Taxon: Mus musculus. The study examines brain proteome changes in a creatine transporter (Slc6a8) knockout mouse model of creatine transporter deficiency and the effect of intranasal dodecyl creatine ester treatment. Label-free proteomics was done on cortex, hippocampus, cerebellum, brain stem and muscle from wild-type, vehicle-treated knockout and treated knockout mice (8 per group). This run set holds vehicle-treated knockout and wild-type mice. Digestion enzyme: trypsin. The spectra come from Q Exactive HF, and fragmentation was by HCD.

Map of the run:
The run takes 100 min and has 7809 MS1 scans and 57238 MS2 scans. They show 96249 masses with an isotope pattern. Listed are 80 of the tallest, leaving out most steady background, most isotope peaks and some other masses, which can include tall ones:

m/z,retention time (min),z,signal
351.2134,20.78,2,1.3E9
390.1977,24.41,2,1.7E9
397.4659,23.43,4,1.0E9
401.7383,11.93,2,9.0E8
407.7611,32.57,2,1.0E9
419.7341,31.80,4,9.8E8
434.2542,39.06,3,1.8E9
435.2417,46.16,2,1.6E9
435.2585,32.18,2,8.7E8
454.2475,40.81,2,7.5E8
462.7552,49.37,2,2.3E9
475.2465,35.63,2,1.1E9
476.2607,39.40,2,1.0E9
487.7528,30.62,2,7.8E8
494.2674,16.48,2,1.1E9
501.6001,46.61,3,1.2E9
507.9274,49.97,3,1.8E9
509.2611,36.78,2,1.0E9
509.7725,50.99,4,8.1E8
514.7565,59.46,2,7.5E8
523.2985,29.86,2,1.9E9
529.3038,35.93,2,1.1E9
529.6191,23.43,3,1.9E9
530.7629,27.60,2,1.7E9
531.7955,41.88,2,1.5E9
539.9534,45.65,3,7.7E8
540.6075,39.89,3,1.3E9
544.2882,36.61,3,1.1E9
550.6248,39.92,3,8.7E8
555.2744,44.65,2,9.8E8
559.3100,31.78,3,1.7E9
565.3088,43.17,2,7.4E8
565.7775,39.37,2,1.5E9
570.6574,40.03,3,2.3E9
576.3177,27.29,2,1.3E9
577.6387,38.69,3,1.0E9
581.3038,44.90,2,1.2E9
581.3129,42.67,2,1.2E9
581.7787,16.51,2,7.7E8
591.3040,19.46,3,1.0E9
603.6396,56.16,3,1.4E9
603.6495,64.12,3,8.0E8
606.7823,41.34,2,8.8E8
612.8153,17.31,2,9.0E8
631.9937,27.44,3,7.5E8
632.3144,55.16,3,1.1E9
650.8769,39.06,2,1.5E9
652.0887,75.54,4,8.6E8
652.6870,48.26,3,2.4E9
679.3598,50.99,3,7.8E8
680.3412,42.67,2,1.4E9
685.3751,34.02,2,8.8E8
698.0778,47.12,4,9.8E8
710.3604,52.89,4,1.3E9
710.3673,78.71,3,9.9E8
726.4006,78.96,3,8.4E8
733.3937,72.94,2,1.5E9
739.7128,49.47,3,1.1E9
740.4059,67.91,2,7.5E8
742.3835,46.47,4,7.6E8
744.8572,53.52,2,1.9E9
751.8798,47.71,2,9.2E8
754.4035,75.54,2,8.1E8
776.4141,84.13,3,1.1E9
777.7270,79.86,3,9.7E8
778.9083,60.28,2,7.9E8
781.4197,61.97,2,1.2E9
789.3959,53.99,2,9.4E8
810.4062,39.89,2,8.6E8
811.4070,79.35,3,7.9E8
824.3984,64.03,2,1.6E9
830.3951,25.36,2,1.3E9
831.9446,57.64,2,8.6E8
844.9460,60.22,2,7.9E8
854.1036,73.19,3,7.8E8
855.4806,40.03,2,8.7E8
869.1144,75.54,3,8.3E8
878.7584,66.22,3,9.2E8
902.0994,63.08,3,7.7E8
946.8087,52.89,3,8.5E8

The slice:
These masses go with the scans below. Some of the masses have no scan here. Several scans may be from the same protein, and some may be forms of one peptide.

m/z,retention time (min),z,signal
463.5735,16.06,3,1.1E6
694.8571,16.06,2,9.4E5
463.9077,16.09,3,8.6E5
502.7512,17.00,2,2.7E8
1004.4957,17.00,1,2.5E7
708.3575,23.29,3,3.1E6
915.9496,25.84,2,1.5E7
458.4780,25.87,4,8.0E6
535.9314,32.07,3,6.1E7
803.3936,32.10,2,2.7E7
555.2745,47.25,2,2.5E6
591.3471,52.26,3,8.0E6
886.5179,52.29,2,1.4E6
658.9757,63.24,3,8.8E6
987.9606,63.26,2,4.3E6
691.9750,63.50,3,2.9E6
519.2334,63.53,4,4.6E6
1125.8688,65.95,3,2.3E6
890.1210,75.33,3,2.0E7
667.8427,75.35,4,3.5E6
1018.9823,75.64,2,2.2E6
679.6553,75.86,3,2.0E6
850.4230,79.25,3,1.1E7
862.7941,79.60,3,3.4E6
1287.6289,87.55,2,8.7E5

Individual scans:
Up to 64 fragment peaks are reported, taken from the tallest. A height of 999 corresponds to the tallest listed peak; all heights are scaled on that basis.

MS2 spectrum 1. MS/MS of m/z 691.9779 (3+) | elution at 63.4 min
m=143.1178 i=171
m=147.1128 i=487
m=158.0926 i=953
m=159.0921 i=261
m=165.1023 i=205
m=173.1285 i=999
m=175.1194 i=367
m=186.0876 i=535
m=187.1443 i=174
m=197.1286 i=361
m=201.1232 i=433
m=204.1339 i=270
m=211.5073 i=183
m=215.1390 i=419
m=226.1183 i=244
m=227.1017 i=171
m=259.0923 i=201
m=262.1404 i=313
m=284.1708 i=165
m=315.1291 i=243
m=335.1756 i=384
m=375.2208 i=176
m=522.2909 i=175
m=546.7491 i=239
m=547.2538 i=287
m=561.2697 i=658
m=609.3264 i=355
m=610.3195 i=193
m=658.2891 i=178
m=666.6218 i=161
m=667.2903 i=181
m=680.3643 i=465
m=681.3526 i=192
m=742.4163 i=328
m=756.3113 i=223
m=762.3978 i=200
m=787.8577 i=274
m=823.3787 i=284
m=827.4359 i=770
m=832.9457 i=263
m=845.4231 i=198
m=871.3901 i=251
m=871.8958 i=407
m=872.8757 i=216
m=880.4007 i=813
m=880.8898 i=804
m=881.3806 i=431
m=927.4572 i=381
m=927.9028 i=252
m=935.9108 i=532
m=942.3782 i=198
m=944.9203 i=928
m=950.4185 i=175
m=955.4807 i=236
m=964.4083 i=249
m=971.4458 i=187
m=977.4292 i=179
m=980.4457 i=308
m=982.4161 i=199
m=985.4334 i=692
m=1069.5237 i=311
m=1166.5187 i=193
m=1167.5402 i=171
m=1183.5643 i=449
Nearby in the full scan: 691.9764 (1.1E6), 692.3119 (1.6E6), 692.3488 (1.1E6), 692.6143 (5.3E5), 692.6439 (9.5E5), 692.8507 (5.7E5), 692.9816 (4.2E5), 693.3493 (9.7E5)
Matched peaks:
147.1128 y1
158.0926 a2
186.0876 b2
204.1339 y2
315.1291 b3
335.1756 y3
561.2697 y5
787.8577 y13 2+
823.3787 y14 2+
871.3901 y15-H2O 2+
871.8958 y15-NH3 2+
880.4007 y15 2+
944.9203 y16 2+
964.4083 b9
971.4458 y17-H2O 2+
980.4457 y17 2+
982.4161 y8
Ranked matches: {"NAENAIEALKEYEPEMGK + a potassium ion in place of a proton (+37.956 Da) (site open)": 0.90}
From: Sarcoplasmic/endoplasmic reticulum calcium ATPase 1 (Atp2a1, Q8R429) (or a close relative)

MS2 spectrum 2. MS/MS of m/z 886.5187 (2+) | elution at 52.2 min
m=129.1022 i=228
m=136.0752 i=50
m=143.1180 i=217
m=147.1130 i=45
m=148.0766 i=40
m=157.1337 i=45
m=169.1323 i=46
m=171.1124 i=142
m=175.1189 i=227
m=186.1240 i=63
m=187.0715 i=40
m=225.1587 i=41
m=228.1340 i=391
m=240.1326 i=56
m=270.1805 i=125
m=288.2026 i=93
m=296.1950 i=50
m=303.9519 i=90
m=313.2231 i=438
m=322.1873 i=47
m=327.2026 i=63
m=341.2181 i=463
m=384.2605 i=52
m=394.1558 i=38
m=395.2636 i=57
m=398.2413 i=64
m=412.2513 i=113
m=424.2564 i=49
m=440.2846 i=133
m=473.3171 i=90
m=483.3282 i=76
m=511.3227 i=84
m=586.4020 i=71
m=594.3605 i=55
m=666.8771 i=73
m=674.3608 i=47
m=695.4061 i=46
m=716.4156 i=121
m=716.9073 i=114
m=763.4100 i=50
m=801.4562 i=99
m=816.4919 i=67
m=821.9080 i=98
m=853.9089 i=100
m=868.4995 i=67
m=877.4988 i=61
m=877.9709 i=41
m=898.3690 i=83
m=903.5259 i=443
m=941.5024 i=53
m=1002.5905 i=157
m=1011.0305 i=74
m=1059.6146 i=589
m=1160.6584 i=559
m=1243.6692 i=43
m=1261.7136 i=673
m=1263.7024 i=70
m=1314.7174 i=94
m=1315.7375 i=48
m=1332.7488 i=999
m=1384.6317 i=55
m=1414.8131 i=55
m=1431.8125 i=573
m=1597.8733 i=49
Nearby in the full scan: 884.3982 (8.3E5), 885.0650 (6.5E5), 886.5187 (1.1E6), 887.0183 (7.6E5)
Matched peaks:
143.1180 a2
171.1124 b2
175.1189 y1
186.1240 internal-GK
228.1340 b3
270.1805 internal-VGI
288.2026 y2
313.2231 a4
341.2181 b4
440.2846 b5
473.3171 y4
483.3282 a6
511.3227 b6
586.4020 y5
594.3605 b7-H2O
666.8771 y13 2+
695.4061 b8-H2O
716.4156 y14 2+
801.4562 y16 2+
816.4919 y7
903.5259 y8
1002.5905 y9
1059.6146 y10
1160.6584 y11
1261.7136 y12
1332.7488 y13
1431.8125 y14
Ranked matches: {"AVGIVATTGVSTEIGKIR": 0.99}
From: Sarcoplasmic/endoplasmic reticulum calcium ATPase 1 (Atp2a1, Q8R429)

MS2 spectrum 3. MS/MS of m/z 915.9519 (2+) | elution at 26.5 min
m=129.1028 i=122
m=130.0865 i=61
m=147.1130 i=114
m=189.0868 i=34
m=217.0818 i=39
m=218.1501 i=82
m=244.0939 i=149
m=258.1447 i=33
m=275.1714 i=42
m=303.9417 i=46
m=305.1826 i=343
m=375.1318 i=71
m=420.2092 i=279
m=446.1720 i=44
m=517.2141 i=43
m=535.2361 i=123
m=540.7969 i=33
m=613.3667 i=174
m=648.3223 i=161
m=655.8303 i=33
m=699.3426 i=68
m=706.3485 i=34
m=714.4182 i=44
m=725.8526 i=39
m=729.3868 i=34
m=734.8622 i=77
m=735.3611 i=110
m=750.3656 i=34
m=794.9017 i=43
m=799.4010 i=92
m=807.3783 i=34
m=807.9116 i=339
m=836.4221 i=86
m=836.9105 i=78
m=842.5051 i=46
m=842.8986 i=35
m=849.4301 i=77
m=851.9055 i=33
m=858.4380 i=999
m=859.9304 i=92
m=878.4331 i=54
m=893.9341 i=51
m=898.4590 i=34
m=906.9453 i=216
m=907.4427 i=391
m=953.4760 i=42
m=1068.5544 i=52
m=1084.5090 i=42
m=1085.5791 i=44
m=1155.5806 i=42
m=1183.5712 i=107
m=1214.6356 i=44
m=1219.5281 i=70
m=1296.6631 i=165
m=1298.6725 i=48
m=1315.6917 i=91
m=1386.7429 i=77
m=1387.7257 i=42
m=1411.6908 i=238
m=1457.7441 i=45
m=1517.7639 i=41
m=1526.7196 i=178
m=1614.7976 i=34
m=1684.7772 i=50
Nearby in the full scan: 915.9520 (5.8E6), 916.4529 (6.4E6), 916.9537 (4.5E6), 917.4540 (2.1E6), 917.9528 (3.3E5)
Matched peaks:
129.1028 y1-H2O
130.0865 y1-NH3
147.1130 y1
189.0868 a2
217.0818 b2
218.1501 y2
305.1826 y3
420.2092 y4
535.2361 y5
648.3223 y6
706.3485 b12 2+
799.4010 y14-NH3 2+
807.3783 b14 2+
807.9116 y14 2+
842.8986 b15 2+
849.4301 y15-H2O 2+
858.4380 y15 2+
878.4331 y8
906.9453 precursor-H2O 2+
907.4427 precursor-NH3 2+
953.4760 b8
1084.5090 b9
1155.5806 a10
1183.5712 b10
1296.6631 b11
1411.6908 b12
1517.7639 y13
1526.7196 b13
1684.7772 b15
Ranked matches: {"DTPPKREEMVLDDSAK": 0.99}
From: Sarcoplasmic/endoplasmic reticulum calcium ATPase 1 (Atp2a1, Q8R429)
Likely also present: DQMAATEQDKTPLQQK, charge 2, m/z 916.45; its peaks: b2 244.0939, y2 275.1714, b3 375.1318, b4 446.1720, y5 613.3667, y6 714.4182, y7 842.5051, y10 1214.6356, b11 1219.5281, y11 1315.6917

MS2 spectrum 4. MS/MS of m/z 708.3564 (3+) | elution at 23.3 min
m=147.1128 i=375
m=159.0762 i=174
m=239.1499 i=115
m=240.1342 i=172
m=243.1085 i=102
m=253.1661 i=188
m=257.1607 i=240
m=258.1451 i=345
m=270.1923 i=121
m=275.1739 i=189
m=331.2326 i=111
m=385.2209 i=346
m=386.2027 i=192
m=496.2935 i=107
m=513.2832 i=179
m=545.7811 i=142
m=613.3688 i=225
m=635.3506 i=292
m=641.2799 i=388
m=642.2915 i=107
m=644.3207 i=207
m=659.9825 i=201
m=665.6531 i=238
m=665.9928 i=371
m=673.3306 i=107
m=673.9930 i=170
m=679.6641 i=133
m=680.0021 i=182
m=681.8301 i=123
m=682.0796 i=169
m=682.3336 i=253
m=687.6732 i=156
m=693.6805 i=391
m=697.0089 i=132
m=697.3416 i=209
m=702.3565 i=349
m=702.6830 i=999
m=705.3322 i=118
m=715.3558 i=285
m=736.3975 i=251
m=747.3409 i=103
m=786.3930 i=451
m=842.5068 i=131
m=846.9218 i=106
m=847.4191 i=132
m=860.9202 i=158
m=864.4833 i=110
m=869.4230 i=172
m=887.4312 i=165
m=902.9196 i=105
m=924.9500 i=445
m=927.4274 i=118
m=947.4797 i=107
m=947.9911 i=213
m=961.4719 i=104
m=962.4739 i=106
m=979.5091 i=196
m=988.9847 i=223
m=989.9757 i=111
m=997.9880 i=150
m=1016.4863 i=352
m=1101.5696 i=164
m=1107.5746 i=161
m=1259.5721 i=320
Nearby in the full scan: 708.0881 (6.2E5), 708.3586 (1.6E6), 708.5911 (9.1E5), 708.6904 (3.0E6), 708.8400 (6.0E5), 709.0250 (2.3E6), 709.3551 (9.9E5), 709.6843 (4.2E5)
Matched peaks:
147.1128 y1
253.1661 b2-NH3
257.1607 y2-H2O
258.1451 y2-NH3
270.1923 b2
275.1739 y2
385.2209 b3
386.2027 y3-NH3
513.2832 b4
545.7811 y9-NH3 2+
613.3688 y5
641.2799 b11 2+
644.3207 b5
697.3416 b6-H2O
702.3565 precursor-H2O 3+
702.6830 precursor-NH3 3+
705.3322 b12 2+
715.3558 b6
747.3409 b13-NH3 2+
786.3930 b7
842.5068 y7
860.9202 b15 2+
869.4230 b8-H2O
887.4312 b8
924.9500 b16 2+
927.4274 y16 2+
979.5091 y8
988.9847 b17 2+
1016.4863 b9
1107.5746 y9
Ranked matches: {"IRDQMAATEQDKTPLQQK and a sodium ion in place of a proton (+21.982 Da), position not fixed by the fragments": 0.90}
From: Sarcoplasmic/endoplasmic reticulum calcium ATPase 1 (Atp2a1, Q8R429)

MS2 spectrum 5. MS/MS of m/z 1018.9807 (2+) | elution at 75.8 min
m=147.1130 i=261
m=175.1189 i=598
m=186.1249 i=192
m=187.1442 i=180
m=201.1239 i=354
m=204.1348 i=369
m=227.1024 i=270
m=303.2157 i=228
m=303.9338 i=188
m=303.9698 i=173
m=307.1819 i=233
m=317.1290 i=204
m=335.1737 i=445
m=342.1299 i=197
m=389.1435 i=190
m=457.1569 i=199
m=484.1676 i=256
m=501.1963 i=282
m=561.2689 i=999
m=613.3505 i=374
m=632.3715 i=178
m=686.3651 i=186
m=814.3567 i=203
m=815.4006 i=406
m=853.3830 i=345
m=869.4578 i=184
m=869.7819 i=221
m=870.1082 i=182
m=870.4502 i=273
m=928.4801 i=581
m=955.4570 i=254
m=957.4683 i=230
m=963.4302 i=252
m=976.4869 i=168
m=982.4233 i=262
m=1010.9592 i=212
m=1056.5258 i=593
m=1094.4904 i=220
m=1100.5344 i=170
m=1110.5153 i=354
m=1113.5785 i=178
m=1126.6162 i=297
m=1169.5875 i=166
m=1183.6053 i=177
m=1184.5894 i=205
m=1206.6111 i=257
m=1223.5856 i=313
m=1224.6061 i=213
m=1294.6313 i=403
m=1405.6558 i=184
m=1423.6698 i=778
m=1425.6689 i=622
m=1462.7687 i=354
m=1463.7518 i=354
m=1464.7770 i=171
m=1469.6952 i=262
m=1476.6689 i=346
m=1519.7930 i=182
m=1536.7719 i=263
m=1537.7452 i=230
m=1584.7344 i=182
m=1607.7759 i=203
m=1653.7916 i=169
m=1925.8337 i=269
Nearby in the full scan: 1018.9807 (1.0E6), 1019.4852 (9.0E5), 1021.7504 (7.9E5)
Compared with scan 1, the neutral mass is about 36.97 Da lighter. Shared peaks include scan 1's y1, y2, y3, y5 and y8.
Matched peaks:
147.1130 y1
186.1249 y2-H2O
204.1348 y2
335.1737 y3
484.1676 b5-NH3
501.1963 b5
561.2689 y5
814.3567 b8
853.3830 y7
982.4233 y8
1110.5153 y9
1184.5894 b11
1223.5856 y10
1294.6313 y11
1405.6558 y12-H2O
1423.6698 y12
1476.6689 b13
1536.7719 y13
1607.7759 y14
Ranked matches: {"N(deam)AENAIEALKEYEPEMGK": 0.55, "NAEN(deam)AIEALKEYEPEMGK": 0.40}
From: Sarcoplasmic/endoplasmic reticulum calcium ATPase 1 (Atp2a1, Q8R429) (or a close relative)

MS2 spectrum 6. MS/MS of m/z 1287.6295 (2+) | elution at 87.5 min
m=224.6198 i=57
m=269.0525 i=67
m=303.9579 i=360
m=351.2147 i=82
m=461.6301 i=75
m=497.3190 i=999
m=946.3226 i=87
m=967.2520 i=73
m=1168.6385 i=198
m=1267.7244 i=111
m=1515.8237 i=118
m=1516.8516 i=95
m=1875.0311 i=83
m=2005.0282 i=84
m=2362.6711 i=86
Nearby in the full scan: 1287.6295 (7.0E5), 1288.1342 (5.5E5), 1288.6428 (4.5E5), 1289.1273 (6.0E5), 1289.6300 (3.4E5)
Matched peaks:
497.3190 y4
946.3226 b7
1168.6385 y11
1267.7244 y12
1515.8237 y14
Ranked matches: {"FMEYEMDLTFVGVVGMLDPPRK": 0.60}
From: Sarcoplasmic/endoplasmic reticulum calcium ATPase 1 (Atp2a1, Q8R429), if the peptide is right

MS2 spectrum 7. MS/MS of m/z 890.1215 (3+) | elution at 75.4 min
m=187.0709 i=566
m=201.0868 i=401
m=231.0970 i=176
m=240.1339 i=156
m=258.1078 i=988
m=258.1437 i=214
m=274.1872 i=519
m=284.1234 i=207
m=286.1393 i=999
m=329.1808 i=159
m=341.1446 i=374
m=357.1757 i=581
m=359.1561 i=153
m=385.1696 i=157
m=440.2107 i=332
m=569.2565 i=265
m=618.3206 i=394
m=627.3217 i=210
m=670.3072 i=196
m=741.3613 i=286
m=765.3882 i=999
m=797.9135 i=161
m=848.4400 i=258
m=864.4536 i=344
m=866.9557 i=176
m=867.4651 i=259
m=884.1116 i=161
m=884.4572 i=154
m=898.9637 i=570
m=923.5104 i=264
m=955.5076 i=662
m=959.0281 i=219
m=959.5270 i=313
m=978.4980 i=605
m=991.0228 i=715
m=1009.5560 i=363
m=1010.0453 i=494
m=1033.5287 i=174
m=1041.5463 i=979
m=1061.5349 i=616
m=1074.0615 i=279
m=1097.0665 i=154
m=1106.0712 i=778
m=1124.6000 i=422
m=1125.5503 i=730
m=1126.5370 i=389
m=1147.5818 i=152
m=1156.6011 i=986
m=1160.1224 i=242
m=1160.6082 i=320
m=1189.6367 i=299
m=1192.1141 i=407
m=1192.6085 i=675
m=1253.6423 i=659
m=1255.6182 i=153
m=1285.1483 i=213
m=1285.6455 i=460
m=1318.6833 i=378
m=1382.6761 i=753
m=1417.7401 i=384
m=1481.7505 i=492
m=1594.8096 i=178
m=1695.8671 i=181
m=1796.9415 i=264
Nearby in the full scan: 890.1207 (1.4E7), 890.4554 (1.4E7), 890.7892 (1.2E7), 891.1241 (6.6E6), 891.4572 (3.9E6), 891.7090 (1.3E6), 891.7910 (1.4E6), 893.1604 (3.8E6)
Matched peaks:
187.0709 internal-GE
201.0868 internal-EA
231.0970 internal-TE
258.1078 internal-GEA
258.1437 a3
274.1872 y2
286.1393 b3
329.1808 a4
357.1757 b4
359.1561 internal-GEAT
440.2107 b5-H2O
569.2565 b6-H2O
618.3206 y5
627.3217 y10 2+
670.3072 b7-H2O
741.3613 y12 2+
765.3882 y6
797.9135 y13 2+
848.4400 y14 2+
864.4536 y7
884.1116 precursor-H2O 3+
884.4572 precursor-NH3 3+
898.9637 y15 2+
923.5104 y16-CH4SO 2+
955.5076 y16 2+
959.0281 y17-CH4SO 2+
959.5270 y17-CH4SO 2+ isotope
978.4980 y8
991.0228 y17 2+
1009.5560 y18-CH4SO 2+
1041.5463 y18 2+
1061.5349 y9-CH4SO
1097.0665 y19-H2O 2+
1106.0712 y19 2+
1124.6000 y20-CH4SO 2+
1125.5503 y9
1147.5818 y20-H2O 2+
1156.6011 y20 2+
1189.6367 y10-CH4SO
1192.1141 y21 2+
1192.6085 y21 2+ isotope
1253.6423 y10
1285.1483 y23 2+
1285.6455 y23 2+ isotope
1382.6761 y11
1417.7401 y12-CH4SO
1481.7505 y12
1594.8096 y13
1695.8671 y14
1796.9415 y15
Ranked matches: {"VGEATETALTTLVEKM(ox)NVFNTEVR": 0.99}
From: Sarcoplasmic/endoplasmic reticulum calcium ATPase 1 (Atp2a1, Q8R429)

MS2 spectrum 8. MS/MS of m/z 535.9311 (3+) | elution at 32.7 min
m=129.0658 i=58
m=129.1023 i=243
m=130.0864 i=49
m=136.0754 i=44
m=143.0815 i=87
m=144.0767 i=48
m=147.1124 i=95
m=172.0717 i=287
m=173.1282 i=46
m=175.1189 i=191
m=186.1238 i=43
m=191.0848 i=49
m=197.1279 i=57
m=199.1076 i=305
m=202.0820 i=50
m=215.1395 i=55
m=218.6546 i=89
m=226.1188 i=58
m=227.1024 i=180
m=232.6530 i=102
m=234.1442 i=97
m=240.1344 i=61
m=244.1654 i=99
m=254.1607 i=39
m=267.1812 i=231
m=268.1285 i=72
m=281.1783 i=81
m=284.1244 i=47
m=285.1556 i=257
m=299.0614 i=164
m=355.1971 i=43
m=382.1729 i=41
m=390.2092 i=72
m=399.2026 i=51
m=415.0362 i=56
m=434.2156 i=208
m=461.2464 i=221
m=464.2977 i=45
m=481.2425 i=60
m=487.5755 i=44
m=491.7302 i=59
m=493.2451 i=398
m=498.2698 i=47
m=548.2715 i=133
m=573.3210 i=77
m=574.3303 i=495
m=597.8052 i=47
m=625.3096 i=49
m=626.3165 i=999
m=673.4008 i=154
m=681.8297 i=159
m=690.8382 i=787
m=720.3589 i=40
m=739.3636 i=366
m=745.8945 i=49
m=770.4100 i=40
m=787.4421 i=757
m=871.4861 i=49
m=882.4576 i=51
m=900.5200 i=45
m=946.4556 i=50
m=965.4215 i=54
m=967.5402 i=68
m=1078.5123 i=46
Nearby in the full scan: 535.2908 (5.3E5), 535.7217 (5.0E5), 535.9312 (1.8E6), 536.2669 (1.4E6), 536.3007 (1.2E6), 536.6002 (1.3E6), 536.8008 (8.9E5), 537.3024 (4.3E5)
Matched peaks:
129.0658 b2
136.0754 imm(Y)
175.1189 y1
226.1188 b3
284.1244 internal-PEG
434.2156 y6 2+
491.7302 y7 2+
493.2451 b6-H2O
548.2715 y8 2+
597.8052 y9 2+
626.3165 y10 2+
681.8297 y11-H2O 2+
690.8382 y11 2+
739.3636 b8
965.4215 y7-NH3
1078.5123 y8-NH3
Ranked matches: {"GAPEGVIDRC(cam)NYVR": 0.99}
From: Sarcoplasmic/endoplasmic reticulum calcium ATPase 1 (Atp2a1, Q8R429)
Likely also present: LPRPPPPEM(ox)PESLK, charge 3, m/z 535.29; its peaks: y1 147.1124, b4 464.2977, y5 573.3210, y6 720.3589, y8 946.4556

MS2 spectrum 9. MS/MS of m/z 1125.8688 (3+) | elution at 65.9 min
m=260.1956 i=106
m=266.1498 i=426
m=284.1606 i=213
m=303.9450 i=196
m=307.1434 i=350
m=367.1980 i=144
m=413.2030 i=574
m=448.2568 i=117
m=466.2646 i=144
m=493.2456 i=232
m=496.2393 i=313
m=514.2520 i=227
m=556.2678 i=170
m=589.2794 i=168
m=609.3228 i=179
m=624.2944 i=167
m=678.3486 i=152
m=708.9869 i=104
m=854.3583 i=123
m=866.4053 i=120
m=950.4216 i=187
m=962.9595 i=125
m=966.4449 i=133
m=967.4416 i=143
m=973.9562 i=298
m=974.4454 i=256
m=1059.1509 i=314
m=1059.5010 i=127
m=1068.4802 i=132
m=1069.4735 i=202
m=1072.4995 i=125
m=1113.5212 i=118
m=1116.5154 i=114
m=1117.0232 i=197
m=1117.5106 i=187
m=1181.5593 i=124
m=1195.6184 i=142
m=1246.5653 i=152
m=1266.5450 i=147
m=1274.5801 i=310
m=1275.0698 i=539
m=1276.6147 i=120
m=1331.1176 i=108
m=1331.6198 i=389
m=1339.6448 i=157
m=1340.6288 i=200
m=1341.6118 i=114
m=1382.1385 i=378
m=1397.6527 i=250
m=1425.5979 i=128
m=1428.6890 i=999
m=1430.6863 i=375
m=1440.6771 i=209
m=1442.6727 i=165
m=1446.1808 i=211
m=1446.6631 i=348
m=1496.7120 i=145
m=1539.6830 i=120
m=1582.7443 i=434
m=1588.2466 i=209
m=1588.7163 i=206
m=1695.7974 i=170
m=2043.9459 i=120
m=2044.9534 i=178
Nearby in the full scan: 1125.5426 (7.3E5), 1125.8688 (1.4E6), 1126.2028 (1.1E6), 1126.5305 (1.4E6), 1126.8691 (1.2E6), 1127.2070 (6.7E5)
Matched peaks: nothing assigned
Ranked matches: unidentified

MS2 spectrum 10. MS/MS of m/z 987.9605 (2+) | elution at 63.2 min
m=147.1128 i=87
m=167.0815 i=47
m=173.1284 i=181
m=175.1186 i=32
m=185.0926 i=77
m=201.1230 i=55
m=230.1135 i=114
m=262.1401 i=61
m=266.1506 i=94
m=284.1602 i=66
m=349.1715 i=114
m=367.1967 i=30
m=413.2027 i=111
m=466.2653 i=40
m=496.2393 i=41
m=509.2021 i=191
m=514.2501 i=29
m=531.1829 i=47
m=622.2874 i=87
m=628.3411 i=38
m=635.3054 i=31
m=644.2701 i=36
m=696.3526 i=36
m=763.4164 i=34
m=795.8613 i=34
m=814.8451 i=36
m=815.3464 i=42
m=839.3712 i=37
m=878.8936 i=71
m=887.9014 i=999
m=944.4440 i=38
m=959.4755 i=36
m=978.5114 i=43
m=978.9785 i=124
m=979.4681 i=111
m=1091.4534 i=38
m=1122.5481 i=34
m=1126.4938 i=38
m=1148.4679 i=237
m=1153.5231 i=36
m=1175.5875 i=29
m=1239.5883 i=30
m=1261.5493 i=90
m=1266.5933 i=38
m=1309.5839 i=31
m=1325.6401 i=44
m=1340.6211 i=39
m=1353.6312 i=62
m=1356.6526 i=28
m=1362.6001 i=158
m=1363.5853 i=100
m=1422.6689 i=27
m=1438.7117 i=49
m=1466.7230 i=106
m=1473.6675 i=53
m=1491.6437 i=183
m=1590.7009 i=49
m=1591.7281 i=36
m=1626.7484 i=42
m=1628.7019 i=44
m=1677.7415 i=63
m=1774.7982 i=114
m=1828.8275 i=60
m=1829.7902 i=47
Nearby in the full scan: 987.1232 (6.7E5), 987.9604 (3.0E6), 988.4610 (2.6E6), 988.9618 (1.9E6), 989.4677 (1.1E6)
Matched peaks:
147.1128 y1
167.0815 internal-PS-H2O
173.1284 a2
185.0926 internal-PS
201.1230 b2
262.1401 y2
266.1506 internal-PSV-H2O
284.1602 internal-PSV
349.1715 y3
367.1967 b4-H2O
466.2653 b5-H2O
509.2021 y4
622.2874 y5
635.3054 b6
795.8613 y14 2+
839.3712 y15 2+
878.8936 y16-H2O 2+
887.9014 y16 2+
944.4440 y17 2+
1126.4938 y10
1325.6401 a13
1340.6211 y12
1353.6312 b13
1466.7230 b14
1491.6437 y13
1590.7009 y14
1626.7484 b15
1677.7415 y15
1774.7982 y16
Ranked matches: {"SLPSVETLGC(cam)TSVIC(cam)SDK, carrying a sodium ion in place of a proton (+21.982 Da) at an undetermined site": 0.90}
From: Sarcoplasmic/endoplasmic reticulum calcium ATPase 1 (Atp2a1, Q8R429) (or a close relative)

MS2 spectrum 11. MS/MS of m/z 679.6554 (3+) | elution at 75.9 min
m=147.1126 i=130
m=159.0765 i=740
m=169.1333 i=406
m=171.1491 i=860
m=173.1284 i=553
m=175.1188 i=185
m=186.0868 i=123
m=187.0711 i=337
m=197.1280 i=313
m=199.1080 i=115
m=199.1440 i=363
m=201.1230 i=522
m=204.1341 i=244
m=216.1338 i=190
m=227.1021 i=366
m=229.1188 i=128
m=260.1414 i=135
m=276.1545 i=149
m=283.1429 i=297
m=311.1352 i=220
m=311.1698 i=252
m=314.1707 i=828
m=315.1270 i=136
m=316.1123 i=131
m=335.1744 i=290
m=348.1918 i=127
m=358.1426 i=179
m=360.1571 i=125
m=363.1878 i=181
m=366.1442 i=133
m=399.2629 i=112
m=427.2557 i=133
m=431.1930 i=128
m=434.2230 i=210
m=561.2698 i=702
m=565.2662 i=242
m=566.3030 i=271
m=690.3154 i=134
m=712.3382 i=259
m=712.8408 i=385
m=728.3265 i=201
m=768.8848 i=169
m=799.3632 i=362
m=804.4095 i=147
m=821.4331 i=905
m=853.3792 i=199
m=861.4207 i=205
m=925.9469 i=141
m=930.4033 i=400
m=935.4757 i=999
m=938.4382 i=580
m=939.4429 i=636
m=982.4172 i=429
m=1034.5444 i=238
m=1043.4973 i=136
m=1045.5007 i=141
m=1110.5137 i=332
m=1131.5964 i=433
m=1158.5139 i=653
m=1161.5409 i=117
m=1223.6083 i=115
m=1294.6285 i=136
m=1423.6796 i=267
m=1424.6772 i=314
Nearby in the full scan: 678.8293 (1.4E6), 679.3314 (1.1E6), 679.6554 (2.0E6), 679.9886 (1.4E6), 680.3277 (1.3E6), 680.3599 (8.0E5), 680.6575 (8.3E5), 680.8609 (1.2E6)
Compared with scan 1, this peptide measures about 36.97 Da lighter. Shared peaks include scan 1's y1, y2, y3, y5 and y8.
Matched peaks:
147.1126 y1
159.0765 a2
187.0711 b2
204.1341 y2
314.1707 internal-AIE
315.1270 internal-AEN
316.1123 b3
335.1744 y3
358.1426 internal-PEM
427.2557 internal-IEAL
561.2698 y5
690.3154 y6
712.3382 y12 2+
712.8408 y12 2+ isotope
768.8848 y13 2+
804.4095 y14 2+
853.3792 y7
861.4207 y15 2+
925.9469 y16 2+
982.4172 y8
1110.5137 y9
1223.6083 y10
1294.6285 y11
1423.6796 y12
1424.6772 y12 isotope
Ranked matches: {"N(deam)AENAIEALKEYEPEMGK": 0.70, "NAENAIEALKEYEPEMGK via the M+1 peak": 0.20}
From: Sarcoplasmic/endoplasmic reticulum calcium ATPase 1 (Atp2a1, Q8R429) (or a close relative)

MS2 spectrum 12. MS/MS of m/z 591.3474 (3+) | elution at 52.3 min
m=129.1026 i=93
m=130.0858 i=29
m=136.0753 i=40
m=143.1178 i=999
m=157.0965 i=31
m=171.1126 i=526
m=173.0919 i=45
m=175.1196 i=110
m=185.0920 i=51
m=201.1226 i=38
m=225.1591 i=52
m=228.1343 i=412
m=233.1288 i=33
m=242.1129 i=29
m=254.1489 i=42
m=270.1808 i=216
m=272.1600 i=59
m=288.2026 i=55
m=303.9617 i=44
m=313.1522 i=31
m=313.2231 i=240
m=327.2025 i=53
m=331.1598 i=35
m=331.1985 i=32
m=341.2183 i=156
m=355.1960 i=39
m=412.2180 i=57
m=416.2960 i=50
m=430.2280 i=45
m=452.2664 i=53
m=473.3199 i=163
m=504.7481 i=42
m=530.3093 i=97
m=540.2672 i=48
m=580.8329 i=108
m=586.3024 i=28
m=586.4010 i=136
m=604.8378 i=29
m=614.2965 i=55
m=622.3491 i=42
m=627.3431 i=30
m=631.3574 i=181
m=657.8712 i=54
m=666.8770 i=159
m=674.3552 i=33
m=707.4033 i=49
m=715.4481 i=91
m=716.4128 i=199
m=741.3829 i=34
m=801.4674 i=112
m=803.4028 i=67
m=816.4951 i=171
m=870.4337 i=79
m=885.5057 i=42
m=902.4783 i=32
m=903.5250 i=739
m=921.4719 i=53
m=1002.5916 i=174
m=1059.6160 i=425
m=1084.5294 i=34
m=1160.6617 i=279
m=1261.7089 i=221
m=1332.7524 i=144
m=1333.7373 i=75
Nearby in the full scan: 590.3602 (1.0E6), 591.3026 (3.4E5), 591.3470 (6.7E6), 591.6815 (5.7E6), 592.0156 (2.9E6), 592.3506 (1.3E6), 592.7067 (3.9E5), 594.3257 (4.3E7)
Same neutral mass as scan 2, at another charge and at about the same time. The peaks in common include scan 2's y9, y10, y11, y12, y13, y13 2+, y14 2+ and y16 2+.
Matched peaks:
129.1026 internal-VG-CO
143.1178 a2
157.0965 internal-VG
171.1126 b2
173.0919 internal-AT
175.1196 y1
228.1343 b3
254.1489 internal-VAT-H2O
270.1808 internal-VGI
272.1600 internal-VAT
288.2026 y2
313.2231 a4
331.1598 internal-ATTG
341.2183 b4
416.2960 y3
452.2664 y8 2+
473.3199 y4
530.3093 y10 2+
580.8329 y11 2+
586.4010 y5
622.3491 y12-H2O 2+
631.3574 y12 2+
657.8712 y13-H2O 2+
666.8770 y13 2+
707.4033 y14-H2O 2+
715.4481 y6
716.4128 y14 2+
801.4674 y16 2+
816.4951 y7
885.5057 y8-H2O
903.5250 y8
1002.5916 y9
1059.6160 y10
1160.6617 y11
1261.7089 y12
1332.7524 y13
Ranked matches: {"AVGIVATTGVSTEIGKIR": 0.99}
From: Sarcoplasmic/endoplasmic reticulum calcium ATPase 1 (Atp2a1, Q8R429)

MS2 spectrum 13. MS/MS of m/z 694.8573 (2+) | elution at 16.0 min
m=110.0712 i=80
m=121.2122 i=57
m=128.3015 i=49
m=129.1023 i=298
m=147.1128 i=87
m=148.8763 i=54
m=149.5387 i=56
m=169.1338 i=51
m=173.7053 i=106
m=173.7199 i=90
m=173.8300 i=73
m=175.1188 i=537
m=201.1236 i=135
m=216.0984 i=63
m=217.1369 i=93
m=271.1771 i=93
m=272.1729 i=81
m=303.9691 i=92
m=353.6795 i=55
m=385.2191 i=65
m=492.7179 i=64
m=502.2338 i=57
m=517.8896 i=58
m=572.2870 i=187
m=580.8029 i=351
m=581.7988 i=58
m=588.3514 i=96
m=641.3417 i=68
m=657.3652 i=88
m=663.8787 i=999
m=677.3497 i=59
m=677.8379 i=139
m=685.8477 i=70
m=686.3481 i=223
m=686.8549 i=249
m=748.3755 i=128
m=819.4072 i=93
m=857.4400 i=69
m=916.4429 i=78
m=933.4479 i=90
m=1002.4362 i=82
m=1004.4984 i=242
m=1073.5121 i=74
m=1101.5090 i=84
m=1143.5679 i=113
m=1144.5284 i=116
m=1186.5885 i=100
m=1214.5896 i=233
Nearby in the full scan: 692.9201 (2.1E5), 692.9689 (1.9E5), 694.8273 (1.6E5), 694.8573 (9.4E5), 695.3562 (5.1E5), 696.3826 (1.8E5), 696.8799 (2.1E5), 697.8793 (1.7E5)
Matched peaks:
175.1188 y1
201.1236 a2
271.1771 y2-NH3
385.2191 b3
492.7179 b9-H2O 2+
572.2870 y10-NH3 2+
580.8029 y10 2+
588.3514 y5
641.3417 b6
685.8477 precursor-H2O 2+
686.3481 precursor-NH3 2+
686.8549 precursor-NH3 2+ isotope
748.3755 y6
819.4072 y7
916.4429 y8-NH3
933.4479 y8
1002.4362 b9
1004.4984 y9
1073.5121 a10
1101.5090 b10
1143.5679 y10-NH3
1214.5896 b11
Ranked matches: {"VERANAC(cam)NSVIR": 0.99}
From: Sarcoplasmic/endoplasmic reticulum calcium ATPase 1 (Atp2a1, Q8R429)

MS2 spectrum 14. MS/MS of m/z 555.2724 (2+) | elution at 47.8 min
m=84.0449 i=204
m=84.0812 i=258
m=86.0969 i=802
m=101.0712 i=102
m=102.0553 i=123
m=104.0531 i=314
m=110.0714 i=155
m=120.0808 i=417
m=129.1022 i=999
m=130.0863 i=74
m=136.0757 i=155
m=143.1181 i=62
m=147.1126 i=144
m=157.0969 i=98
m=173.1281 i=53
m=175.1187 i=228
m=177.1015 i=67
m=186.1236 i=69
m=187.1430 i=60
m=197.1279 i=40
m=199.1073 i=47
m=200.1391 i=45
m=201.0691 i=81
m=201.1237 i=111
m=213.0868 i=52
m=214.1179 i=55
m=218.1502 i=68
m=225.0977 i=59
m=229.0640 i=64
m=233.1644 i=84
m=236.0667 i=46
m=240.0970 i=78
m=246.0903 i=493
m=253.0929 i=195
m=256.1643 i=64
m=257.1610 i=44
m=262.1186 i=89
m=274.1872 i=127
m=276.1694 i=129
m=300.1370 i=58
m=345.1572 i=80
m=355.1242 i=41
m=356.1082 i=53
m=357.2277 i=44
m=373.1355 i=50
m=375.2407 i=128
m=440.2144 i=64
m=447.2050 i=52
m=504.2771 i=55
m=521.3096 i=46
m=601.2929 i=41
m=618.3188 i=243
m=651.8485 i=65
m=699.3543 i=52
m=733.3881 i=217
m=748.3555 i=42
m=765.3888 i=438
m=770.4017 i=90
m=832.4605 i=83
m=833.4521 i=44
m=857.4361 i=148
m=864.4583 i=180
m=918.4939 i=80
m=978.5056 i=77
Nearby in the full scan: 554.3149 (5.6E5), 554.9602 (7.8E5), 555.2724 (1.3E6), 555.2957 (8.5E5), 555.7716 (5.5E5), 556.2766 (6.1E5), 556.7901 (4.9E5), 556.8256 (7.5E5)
Compared with scan 7, the neutral mass is about 1558.81 Da lighter. Shared peaks include that scan's y2, y5, y6, y7 and y8.
Matched peaks:
84.0449 imm(E-H2O)
102.0553 imm(E)
104.0531 imm(M)
120.0808 imm(F)
175.1187 y1
229.0640 b2-NH3
246.0903 b2
257.1610 y2-NH3
274.1872 y2
345.1572 b3
504.2771 y4
601.2929 y5-NH3
618.3188 y5
748.3555 y6-NH3
765.3888 y6
864.4583 y7
978.5056 y8
Ranked matches: {"MNVFNTEVR": 0.99}
From: Sarcoplasmic/endoplasmic reticulum calcium ATPase 1 (Atp2a1, Q8R429)

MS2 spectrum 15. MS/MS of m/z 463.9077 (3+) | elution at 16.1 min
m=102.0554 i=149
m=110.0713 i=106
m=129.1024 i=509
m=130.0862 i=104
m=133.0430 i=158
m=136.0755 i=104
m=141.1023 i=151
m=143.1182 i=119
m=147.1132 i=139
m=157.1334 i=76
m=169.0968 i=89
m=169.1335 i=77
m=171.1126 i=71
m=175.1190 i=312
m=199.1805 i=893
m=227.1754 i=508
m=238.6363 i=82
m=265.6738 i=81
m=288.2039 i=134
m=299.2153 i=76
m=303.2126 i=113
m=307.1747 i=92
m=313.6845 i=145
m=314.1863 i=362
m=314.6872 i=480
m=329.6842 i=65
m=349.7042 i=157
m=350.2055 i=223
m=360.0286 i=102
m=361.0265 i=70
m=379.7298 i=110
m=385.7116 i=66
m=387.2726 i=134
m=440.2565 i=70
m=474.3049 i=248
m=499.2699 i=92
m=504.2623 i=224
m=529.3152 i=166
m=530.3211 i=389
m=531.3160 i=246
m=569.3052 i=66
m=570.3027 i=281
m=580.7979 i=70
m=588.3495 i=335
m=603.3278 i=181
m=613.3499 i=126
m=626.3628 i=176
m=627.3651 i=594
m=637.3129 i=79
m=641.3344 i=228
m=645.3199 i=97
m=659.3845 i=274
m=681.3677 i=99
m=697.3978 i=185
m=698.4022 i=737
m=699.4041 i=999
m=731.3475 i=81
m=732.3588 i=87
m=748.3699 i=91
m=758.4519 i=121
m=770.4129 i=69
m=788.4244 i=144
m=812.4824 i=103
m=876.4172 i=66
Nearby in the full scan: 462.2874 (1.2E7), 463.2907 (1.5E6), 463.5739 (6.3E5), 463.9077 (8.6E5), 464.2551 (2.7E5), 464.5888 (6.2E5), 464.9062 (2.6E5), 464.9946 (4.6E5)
Matched peaks:
102.0554 imm(E)
133.0430 imm(C(cam))
175.1190 y1
288.2039 y2
387.2726 y3
474.3049 y4
570.3027 b5
580.7979 y10 2+
588.3495 y5
641.3344 b6
645.3199 y11 2+
731.3475 y6-NH3
748.3699 y6
Ranked matches: {"VERANAC(cam)NSVIR via the M+1 peak": 0.99}
From: Sarcoplasmic/endoplasmic reticulum calcium ATPase 1 (Atp2a1, Q8R429)

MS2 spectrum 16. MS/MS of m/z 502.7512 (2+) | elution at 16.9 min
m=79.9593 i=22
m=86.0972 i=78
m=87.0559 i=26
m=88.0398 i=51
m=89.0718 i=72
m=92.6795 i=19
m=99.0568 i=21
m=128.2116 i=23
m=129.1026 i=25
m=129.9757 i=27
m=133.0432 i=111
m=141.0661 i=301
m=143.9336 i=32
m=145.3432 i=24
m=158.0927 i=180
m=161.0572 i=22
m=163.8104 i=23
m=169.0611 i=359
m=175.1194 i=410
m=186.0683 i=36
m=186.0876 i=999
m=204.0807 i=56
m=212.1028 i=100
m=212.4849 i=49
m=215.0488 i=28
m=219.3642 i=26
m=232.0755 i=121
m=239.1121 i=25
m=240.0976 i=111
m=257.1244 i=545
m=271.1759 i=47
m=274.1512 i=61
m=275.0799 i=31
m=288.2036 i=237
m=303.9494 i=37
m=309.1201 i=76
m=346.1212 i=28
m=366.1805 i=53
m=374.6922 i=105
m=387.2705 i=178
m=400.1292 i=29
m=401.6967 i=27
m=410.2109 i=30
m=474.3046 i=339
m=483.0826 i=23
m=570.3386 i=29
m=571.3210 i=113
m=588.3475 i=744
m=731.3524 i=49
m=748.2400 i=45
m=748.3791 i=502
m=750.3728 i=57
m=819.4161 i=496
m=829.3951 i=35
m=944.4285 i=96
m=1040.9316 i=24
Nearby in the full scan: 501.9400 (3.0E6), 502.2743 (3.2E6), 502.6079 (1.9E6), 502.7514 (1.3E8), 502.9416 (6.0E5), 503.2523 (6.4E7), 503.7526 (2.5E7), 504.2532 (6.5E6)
Compared with scan 13, this peptide measures about 384.21 Da lighter. The peaks in common include that scan's y1, y5, y6 and y7. Moved by the same mass: scan 13's b6 to 257.1244 (b3 here).
Matched peaks:
86.0972 imm(L/I)
87.0559 imm(N)
133.0432 imm(C(cam))
158.0927 a2
169.0611 b2-NH3
175.1194 y1
186.0876 b2
204.0807 internal-AC(cam)-CO
232.0755 internal-AC(cam)
239.1121 b3-H2O
240.0976 b3-NH3
257.1244 b3
271.1759 y2-NH3
275.0799 internal-C(cam)N
288.2036 y2
346.1212 internal-NAC(cam)
366.1805 y6-NH3 2+
374.6922 y6 2+
387.2705 y3
400.1292 b4-NH3
401.6967 y7-NH3 2+
410.2109 y7 2+
474.3046 y4
570.3386 y5-H2O
571.3210 y5-NH3
588.3475 y5
731.3524 y6-NH3
748.3791 y6
819.4161 y7
Ranked matches: {"ANAC(cam)NSVIR": 0.99}
From: Sarcoplasmic/endoplasmic reticulum calcium ATPase 1 (Atp2a1, Q8R429)

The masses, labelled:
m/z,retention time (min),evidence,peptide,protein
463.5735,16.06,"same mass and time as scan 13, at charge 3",VERANAC(cam)NSVIR,Atp2a1
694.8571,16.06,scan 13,VERANAC(cam)NSVIR,Atp2a1
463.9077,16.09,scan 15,VERANAC(cam)NSVIR via the M+1 peak,Atp2a1
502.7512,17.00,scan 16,ANAC(cam)NSVIR,Atp2a1
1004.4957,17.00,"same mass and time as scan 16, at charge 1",ANAC(cam)NSVIR,Atp2a1
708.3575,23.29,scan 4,"IRDQMAATEQDKTPLQQK and a sodium ion in place of a proton (+21.982 Da), position not fixed by the fragments",Atp2a1
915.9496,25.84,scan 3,DTPPKREEMVLDDSAK,Atp2a1
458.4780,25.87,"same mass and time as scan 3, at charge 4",DTPPKREEMVLDDSAK,Atp2a1
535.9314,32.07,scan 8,GAPEGVIDRC(cam)NYVR,Atp2a1
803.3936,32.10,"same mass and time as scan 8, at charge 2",GAPEGVIDRC(cam)NYVR,Atp2a1
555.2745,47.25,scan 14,MNVFNTEVR,Atp2a1
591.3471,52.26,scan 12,AVGIVATTGVSTEIGKIR,Atp2a1
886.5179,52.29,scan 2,AVGIVATTGVSTEIGKIR,Atp2a1
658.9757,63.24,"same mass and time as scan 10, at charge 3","SLPSVETLGC(cam)TSVIC(cam)SDK plus a sodium ion in place of a proton (+21.982 Da), site not determined",Atp2a1 (or a close relative)
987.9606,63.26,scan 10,SLPSVETLGC(cam)TSVIC(cam)SDK + a sodium ion in place of a proton (+21.982 Da) (site open),Atp2a1 (or a close relative)
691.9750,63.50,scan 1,"NAENAIEALKEYEPEMGK, carrying a potassium ion in place of a proton (+37.956 Da) at an undetermined site",Atp2a1 (or a close relative)
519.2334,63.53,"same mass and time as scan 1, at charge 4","NAENAIEALKEYEPEMGK and a potassium ion in place of a proton (+37.956 Da), position not fixed by the fragments",Atp2a1 (or a close relative)
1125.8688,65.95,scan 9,unknown,-
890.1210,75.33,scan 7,VGEATETALTTLVEKM(ox)NVFNTEVR,Atp2a1
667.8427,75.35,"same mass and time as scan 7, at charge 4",VGEATETALTTLVEKM(ox)NVFNTEVR,Atp2a1
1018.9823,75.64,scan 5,N(deam)AENAIEALKEYEPEMGK (site uncertain),Atp2a1 (or a close relative)
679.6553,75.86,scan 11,N(deam)AENAIEALKEYEPEMGK (uncertain),Atp2a1 (or a close relative)
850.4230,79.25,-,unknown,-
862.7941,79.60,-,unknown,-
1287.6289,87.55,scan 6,FMEYEMDLTFVGVVGMLDPPRK (uncertain),"Atp2a1, if the peptide is right"

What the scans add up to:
- Scans 1, 2, 3, 4, 5, 7, 8, 10, 11, 12, 13, 14, 15 and 16: 10 peptides of Sarcoplasmic/endoplasmic reticulum calcium ATPase 1 (Atp2a1, Q8R429). These scans cover residues 111-128, 219-252, 335-352, 437-460, 465-476, 516-529 and 568-583 of its 994 residues. 2 of the peptides could also come from a close relative. Scan 6 may belong here too.